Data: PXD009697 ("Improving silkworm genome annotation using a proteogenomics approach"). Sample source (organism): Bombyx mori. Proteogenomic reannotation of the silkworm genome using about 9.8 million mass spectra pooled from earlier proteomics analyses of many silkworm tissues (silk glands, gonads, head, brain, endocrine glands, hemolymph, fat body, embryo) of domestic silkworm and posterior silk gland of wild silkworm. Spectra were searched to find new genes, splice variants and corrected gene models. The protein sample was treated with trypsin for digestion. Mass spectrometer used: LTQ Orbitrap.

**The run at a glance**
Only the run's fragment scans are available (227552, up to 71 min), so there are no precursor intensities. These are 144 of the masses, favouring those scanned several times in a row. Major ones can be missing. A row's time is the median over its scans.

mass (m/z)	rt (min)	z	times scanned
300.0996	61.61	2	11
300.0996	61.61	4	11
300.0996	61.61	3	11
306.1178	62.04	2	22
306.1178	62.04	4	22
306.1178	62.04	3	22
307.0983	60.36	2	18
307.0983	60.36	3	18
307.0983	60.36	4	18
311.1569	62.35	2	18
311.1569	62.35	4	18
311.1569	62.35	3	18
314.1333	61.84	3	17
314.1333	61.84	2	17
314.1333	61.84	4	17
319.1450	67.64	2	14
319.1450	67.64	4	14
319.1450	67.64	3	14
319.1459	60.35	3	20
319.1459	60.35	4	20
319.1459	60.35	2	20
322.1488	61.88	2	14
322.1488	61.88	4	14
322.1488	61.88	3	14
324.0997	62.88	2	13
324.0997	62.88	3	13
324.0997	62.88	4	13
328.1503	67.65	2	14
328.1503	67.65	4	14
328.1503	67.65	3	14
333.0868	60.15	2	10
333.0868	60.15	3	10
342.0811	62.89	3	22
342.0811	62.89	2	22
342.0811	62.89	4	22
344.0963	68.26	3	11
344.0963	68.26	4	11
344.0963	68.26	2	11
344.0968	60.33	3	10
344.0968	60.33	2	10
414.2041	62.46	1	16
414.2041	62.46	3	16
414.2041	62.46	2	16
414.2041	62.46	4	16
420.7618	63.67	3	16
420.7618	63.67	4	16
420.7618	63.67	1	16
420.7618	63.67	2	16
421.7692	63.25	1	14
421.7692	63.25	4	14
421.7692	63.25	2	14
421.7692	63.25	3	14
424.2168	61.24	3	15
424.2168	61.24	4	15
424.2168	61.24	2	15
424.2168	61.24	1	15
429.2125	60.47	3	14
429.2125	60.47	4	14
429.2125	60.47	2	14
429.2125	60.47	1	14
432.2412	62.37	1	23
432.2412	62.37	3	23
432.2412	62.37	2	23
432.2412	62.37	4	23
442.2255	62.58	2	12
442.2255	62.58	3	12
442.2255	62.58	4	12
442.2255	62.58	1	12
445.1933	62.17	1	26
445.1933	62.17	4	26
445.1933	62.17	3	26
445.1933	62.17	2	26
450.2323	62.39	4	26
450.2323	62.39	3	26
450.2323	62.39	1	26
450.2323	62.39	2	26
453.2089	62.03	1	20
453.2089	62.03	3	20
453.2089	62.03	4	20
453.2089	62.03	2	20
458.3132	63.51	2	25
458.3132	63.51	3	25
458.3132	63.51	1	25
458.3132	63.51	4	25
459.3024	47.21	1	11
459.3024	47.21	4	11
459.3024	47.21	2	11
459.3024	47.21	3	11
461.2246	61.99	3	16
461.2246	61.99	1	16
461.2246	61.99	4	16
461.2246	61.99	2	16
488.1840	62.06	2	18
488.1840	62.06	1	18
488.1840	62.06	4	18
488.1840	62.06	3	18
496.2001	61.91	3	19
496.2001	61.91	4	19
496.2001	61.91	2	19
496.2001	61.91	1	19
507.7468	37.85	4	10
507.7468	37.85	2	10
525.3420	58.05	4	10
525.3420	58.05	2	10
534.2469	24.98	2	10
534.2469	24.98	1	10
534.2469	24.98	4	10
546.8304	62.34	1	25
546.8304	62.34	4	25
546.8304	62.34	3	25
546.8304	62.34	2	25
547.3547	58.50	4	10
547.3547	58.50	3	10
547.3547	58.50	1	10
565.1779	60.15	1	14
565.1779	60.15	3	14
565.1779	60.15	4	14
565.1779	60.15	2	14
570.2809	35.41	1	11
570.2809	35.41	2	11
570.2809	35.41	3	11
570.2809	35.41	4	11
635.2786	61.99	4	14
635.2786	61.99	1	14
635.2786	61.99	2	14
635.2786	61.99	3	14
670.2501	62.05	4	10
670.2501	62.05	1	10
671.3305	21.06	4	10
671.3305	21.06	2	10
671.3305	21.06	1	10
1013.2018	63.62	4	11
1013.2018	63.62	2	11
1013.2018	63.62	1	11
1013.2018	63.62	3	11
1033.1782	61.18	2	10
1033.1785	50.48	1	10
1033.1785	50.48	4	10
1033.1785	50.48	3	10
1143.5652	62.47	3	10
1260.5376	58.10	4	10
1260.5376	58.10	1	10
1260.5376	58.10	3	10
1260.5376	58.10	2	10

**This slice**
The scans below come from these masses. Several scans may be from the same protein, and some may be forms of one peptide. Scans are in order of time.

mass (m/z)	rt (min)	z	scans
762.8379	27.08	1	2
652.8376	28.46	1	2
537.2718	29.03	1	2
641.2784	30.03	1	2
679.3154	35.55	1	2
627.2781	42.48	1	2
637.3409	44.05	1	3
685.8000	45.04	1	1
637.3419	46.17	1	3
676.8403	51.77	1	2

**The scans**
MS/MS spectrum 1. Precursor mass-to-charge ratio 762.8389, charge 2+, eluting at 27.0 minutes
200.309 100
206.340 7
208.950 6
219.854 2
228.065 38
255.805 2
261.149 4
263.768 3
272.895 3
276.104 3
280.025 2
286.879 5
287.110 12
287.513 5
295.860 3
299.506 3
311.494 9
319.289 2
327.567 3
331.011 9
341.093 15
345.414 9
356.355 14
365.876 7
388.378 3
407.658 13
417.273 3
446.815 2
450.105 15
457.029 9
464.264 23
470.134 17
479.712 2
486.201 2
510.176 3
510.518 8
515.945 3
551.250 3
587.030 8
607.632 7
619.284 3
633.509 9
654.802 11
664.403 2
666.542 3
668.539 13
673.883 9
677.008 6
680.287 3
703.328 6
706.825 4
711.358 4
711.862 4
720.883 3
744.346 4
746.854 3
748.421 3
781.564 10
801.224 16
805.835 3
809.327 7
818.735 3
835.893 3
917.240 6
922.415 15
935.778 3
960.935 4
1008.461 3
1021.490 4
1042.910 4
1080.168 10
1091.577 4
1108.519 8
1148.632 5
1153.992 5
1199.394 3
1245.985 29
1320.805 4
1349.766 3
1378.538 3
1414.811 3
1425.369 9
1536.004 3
Top candidate: SEAQ[+0.9840]SVLEQ[+0.9840]C[+58.0055]KDK
Posterior probability: 90%
Source protein: Antennal binding protein (100134928, Q2F5L4)
Assignments: 551.250 y4, 680.287 y5, 809.327 y6, 922.415 y7, 1021.490 y8, 1108.519 y9, 619.284 y10 2+, 654.802 y11 2+

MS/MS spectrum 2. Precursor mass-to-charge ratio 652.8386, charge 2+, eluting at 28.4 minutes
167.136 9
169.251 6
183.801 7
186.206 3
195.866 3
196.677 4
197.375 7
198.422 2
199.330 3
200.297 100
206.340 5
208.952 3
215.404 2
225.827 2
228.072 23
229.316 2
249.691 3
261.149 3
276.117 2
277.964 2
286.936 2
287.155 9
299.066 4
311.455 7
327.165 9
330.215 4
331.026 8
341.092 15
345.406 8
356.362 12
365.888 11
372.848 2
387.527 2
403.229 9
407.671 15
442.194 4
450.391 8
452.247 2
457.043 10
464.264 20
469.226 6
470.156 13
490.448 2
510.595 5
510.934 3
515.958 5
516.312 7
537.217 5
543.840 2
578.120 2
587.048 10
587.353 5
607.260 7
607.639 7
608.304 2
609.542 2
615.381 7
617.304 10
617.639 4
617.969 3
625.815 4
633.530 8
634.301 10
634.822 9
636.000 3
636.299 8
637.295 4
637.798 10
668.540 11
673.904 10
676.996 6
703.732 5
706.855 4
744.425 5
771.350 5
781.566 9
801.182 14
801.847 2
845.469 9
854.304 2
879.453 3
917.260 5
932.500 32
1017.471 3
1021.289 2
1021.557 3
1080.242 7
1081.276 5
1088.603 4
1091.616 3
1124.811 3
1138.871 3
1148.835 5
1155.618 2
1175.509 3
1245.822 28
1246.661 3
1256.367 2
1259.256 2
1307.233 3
Top candidate: ESGVSTEVINAAK
Posterior probability: 90%
Source protein: Antennal binding protein (100134928, Q2F5L4)
Assignments: 403.229 y4, 516.312 y5, 615.381 y6, 744.425 y7, 845.469 y8, 932.500 y9, 1088.603 y11, 442.194 b5-H2O, 771.350 b8-H2O

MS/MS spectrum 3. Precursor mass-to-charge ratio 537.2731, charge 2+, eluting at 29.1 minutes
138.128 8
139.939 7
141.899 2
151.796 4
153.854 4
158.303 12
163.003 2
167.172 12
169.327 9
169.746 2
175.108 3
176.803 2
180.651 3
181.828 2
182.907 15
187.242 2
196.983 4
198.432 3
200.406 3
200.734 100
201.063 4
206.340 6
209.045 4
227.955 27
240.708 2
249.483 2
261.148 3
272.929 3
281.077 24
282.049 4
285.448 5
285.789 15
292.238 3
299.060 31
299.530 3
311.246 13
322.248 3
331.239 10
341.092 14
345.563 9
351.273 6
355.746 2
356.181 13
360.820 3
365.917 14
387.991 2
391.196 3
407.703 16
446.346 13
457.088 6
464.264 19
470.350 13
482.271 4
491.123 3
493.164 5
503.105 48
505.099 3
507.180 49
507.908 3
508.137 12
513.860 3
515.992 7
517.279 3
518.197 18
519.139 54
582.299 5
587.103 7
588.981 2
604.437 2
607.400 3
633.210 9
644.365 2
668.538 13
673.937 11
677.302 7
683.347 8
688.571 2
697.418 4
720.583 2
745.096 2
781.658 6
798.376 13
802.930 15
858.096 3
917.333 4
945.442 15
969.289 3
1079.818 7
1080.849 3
Top candidate: KFDTPFYR
Posterior probability: 60%
Source protein: Attacin (Q26431), if the peptide is right
Assignments: 582.299 y4, 683.347 y5, 798.376 y6, 945.442 y7, 391.196 b3

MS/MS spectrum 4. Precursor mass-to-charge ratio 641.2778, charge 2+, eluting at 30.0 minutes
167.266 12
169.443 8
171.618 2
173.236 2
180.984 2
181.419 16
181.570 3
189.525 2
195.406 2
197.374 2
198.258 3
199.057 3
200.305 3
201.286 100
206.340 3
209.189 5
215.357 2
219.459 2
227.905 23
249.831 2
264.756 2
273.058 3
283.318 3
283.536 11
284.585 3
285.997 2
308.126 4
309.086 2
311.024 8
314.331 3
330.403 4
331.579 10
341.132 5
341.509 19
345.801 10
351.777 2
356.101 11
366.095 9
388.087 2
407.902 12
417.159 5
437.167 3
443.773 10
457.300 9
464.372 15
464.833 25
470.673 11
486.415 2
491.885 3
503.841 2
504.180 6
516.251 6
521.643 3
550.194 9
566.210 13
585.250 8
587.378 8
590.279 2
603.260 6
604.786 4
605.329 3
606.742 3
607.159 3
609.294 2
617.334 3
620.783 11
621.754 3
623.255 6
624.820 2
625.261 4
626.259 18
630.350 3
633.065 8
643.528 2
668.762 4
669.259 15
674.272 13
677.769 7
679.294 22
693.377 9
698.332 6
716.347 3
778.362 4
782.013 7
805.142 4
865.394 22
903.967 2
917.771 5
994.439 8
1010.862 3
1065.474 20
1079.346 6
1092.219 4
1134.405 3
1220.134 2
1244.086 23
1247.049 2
Relative to scan 1, the neutral mass is about 243.12 Da lighter. Moved by the same mass: that scan's y4 to 308.126 (y2 here), y5 to 437.167 (y3 here), y6 to 566.210 (y4 here), y7 to 679.294 (y5 here), y8 to 778.362 (y6 here).
Top candidate: SEAQ[+0.9840]SVLEQ[+0.9840]C[+58.0055]K
Posterior probability: 90%
Source protein: Antennal binding protein (100134928, Q2F5L4)
Assignments: 308.126 y2, 437.167 y3, 566.210 y4, 679.294 y5, 778.362 y6, 865.394 y7, 994.439 y8, 1065.474 y9, 417.159 b4, 603.260 b6, 716.347 b7, 585.250 b6-H2O, 698.332 b7-H2O

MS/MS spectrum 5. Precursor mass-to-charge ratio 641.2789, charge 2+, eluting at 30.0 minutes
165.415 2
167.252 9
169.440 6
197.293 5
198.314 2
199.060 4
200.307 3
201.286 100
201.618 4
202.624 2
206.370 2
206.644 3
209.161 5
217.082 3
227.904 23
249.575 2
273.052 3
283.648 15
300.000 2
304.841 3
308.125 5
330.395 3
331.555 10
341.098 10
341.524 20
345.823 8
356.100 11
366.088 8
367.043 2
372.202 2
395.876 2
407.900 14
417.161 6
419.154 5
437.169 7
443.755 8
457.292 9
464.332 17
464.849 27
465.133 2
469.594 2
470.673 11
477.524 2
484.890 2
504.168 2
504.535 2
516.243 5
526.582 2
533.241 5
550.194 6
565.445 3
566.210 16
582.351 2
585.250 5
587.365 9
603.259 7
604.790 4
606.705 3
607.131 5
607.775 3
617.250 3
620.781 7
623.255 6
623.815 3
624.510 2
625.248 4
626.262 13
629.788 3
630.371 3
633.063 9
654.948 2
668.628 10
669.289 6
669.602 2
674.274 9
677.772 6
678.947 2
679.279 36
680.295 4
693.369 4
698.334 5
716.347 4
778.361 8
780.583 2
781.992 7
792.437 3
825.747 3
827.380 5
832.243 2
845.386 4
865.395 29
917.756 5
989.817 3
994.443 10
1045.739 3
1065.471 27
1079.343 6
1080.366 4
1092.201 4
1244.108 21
The same precursor as scan 4 and at about the same time. The peaks in common include scan 4's b7, y2, y3, y4, y6, y7, y8 and y9.
Top candidate: SEAQ[+0.9840]SVLEQ[+0.9840]C[+58.0055]K
Posterior probability: 90%
Source protein: Antennal binding protein (100134928, Q2F5L4)
Assignments: 308.125 y2, 437.169 y3, 566.210 y4, 778.361 y6, 865.395 y7, 994.443 y8, 1065.471 y9, 533.241 y9 2+, 217.082 b2, 417.161 b4, 603.259 b6, 716.347 b7, 845.386 b8, 585.250 b6-H2O, 698.334 b7-H2O, 827.380 b8-H2O

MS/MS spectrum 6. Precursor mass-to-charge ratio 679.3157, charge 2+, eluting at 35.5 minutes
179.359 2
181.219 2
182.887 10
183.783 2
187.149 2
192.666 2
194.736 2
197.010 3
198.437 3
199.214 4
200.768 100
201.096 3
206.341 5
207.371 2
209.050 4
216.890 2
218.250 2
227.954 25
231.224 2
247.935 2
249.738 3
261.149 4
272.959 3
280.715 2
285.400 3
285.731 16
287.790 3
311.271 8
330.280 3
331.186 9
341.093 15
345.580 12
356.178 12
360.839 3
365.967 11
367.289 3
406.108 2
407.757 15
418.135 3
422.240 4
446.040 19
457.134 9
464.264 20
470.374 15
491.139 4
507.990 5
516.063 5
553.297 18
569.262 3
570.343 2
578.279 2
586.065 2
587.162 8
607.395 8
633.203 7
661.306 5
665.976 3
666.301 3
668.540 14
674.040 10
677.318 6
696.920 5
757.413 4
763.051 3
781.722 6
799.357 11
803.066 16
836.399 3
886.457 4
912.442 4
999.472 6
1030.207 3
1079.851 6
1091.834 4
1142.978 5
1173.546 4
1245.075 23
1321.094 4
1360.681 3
Top candidate: SPSSSLDFN[Deamidated]AGFK
Posterior probability: 65%
Source protein: Attacin (Q26431), if the peptide is right
Assignments: 422.240 y4, 799.357 y7, 912.442 y8, 999.472 y9, 1173.546 y11

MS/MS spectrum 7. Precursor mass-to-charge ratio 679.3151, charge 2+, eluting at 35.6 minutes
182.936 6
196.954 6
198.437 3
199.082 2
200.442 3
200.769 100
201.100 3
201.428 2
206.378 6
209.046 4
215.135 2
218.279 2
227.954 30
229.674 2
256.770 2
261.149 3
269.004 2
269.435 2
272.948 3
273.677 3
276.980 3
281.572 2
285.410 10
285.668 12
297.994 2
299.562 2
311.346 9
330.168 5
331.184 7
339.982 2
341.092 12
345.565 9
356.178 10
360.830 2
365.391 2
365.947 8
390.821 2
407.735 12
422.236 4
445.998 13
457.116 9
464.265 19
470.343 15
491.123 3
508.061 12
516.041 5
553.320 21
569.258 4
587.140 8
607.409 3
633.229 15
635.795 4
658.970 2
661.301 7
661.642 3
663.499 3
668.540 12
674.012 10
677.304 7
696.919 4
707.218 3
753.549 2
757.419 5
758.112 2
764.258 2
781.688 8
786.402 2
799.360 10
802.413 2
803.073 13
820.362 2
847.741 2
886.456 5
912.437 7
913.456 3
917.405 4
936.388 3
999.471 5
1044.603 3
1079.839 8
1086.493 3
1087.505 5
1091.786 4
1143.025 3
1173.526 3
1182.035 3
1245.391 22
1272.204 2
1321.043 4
Top candidate: SPSSSLDFN[Deamidated]AGFK
Posterior probability: 85%
Source protein: Attacin (Q26431)
Assignments: 422.236 y4, 799.360 y7, 912.437 y8, 999.471 y9, 1086.493 y10, 1173.526 y11, 635.795 y12 2+, 936.388 b9

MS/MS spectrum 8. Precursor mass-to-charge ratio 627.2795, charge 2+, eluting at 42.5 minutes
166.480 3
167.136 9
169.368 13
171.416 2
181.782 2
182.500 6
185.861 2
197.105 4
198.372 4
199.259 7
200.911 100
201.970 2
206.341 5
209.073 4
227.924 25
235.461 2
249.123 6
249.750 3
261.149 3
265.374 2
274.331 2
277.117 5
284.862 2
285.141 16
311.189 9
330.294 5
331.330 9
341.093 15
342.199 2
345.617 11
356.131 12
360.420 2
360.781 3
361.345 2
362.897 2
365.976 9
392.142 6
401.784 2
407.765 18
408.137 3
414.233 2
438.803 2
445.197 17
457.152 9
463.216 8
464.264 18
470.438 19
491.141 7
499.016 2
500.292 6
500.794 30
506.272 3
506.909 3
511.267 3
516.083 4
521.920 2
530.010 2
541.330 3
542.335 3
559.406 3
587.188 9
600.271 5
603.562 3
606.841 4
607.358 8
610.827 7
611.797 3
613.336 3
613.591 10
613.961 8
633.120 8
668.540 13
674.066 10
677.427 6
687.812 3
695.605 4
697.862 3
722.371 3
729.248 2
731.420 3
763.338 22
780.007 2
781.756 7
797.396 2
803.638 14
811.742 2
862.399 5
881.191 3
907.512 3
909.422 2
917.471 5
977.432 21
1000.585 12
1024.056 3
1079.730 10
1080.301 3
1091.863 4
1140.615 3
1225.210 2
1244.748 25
Top candidate: FEDVYDYFR
Posterior probability: 90%
Source protein: Protein farnesyltransferase/geranylgeranyltransferase type-1 subunit alpha (FNTA, E2QC36)
Assignments: 600.271 y4, 763.338 y5, 862.399 y6, 977.432 y7, 277.117 b2, 392.142 b3, 249.123 a2

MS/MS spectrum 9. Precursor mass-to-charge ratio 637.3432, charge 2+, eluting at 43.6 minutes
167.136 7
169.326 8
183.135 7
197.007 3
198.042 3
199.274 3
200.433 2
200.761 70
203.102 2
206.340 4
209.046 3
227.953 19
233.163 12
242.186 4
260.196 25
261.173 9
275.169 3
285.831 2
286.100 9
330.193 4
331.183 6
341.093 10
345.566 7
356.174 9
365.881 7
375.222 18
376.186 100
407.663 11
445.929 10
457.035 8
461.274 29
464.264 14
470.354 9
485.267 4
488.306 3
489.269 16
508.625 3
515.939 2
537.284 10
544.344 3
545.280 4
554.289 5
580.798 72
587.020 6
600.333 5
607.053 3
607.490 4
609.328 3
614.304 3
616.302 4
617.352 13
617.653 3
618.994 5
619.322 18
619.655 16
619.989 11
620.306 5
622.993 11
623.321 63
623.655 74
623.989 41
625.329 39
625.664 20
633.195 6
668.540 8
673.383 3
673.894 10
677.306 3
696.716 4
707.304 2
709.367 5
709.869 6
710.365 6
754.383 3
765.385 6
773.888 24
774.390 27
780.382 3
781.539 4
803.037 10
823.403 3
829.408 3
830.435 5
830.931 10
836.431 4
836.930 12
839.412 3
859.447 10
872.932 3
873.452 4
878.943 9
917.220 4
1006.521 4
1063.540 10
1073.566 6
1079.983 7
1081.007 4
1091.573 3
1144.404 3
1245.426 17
Top candidate: unknown

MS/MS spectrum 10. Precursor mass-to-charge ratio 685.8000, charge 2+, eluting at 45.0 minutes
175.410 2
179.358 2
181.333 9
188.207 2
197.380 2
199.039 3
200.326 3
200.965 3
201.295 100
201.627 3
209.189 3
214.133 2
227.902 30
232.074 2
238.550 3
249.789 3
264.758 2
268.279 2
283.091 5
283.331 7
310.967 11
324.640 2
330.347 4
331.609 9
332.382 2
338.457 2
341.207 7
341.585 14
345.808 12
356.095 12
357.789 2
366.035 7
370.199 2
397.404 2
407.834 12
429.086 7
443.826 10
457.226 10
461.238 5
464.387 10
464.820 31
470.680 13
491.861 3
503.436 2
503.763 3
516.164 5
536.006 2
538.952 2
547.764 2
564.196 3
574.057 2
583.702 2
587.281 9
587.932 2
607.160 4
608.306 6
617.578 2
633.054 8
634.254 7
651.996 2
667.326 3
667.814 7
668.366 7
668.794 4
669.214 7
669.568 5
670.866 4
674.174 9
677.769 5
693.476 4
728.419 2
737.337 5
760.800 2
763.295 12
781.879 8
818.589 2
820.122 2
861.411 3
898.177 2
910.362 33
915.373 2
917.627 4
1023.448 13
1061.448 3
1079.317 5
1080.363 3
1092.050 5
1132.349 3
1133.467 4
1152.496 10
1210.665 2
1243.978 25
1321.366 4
Top candidate: AFEIFQ[+0.9840]C[+58.0055]YYK
Posterior probability: 80%
Source protein: Antennal binding protein (100134928, Q2F5L4), if the peptide is right
Assignments: 634.254 y4, 763.295 y5, 910.362 y6, 1023.448 y7, 1152.496 y8, 461.238 b4, 608.306 b5

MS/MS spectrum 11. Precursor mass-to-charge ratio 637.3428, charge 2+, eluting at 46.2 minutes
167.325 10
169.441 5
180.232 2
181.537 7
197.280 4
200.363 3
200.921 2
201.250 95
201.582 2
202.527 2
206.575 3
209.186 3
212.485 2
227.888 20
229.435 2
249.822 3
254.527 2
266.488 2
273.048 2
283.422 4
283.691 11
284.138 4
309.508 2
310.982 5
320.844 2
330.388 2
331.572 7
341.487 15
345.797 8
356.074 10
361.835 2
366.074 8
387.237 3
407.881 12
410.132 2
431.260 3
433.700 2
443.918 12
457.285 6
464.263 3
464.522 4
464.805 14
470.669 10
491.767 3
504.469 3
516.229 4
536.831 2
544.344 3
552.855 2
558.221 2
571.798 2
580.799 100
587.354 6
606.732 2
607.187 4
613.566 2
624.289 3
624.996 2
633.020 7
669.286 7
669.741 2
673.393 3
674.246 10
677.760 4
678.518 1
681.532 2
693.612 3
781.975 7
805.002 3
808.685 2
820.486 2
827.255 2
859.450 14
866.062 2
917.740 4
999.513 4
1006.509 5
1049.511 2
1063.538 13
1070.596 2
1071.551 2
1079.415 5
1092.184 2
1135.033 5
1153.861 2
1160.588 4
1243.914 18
Top candidate: IPGFGEQ[Deamidated]LGVAGK
Posterior probability: 98%
Source protein: Attacin (Q26431)
Assignments: 431.260 y5, 544.344 y6, 673.393 y7, 859.450 y9, 1006.509 y10, 1063.538 y11, 1160.588 y12, 580.799 y12 2+, 999.513 b10, 571.798 y12-H2O 2+

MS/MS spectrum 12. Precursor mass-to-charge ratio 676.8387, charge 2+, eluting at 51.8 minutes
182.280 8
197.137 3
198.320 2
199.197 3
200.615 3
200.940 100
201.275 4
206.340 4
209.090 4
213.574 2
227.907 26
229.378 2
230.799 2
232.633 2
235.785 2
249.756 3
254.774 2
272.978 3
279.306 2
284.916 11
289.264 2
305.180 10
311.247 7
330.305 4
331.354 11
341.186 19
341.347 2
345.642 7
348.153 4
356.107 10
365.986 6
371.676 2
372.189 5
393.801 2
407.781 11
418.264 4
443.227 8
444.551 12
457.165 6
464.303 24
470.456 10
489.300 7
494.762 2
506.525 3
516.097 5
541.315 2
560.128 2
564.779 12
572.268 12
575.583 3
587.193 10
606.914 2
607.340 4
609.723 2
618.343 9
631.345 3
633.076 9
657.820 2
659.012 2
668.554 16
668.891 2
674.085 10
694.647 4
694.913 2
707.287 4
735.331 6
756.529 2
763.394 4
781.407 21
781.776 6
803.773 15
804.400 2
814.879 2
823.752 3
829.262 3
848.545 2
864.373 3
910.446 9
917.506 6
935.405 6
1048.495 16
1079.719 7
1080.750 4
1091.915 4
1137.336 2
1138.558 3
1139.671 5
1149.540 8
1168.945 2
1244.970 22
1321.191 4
Top candidate: [Gln->pyro-Glu]-QIFAEYEALTGK
Posterior probability: 99%
Source protein: Annexin (692381, Q9NL61)
Assignments: 305.180 y3, 418.264 y4, 489.300 y5, 618.343 y6, 781.407 y7, 910.446 y8, 564.779 y10 2+, 372.189 b3, 443.227 b4, 572.268 b5, 735.331 b6, 864.373 b7, 935.405 b8, 1048.495 b9, 1149.540 b10, 763.394 y7-H2O, 348.153 internal FAE

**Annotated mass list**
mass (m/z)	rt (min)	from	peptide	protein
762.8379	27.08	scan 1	SEAQ[+0.9840]SVLEQ[+0.9840]C[+58.0055]KDK	Antennal binding protein (Q2F5L4)
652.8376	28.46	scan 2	ESGVSTEVINAAK	Antennal binding protein (Q2F5L4)
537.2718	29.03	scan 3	KFDTPFYR (uncertain)	Attacin (Q26431), if the peptide is right
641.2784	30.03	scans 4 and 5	SEAQ[+0.9840]SVLEQ[+0.9840]C[+58.0055]K	Antennal binding protein (Q2F5L4)
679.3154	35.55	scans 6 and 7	SPSSSLDFN[Deamidated]AGFK	Attacin (Q26431)
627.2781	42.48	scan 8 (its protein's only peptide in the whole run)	FEDVYDYFR	FNTA (rests on one peptide)
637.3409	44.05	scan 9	no label	-
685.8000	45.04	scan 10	AFEIFQ[+0.9840]C[+58.0055]YYK (uncertain)	Antennal binding protein (Q2F5L4), if the peptide is right
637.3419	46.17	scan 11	IPGFGEQ[Deamidated]LGVAGK	Attacin (Q26431)
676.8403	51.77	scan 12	[Gln->pyro-Glu]-QIFAEYEALTGK	Annexin (Q9NL61)

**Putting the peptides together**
- Scans 1, 2, 4 and 5: 3 peptides of Antennal binding protein (100134928, Q2F5L4). These scans cover residues 44-56 and 102-114 of its 140 residues. Scan 10 may belong here too.
- Scans 7 and 11: 2 peptides of Attacin (Q26431). These scans cover residues 93-105 and 179-191 of its 214 residues. Scans 3 and 6 may belong here too.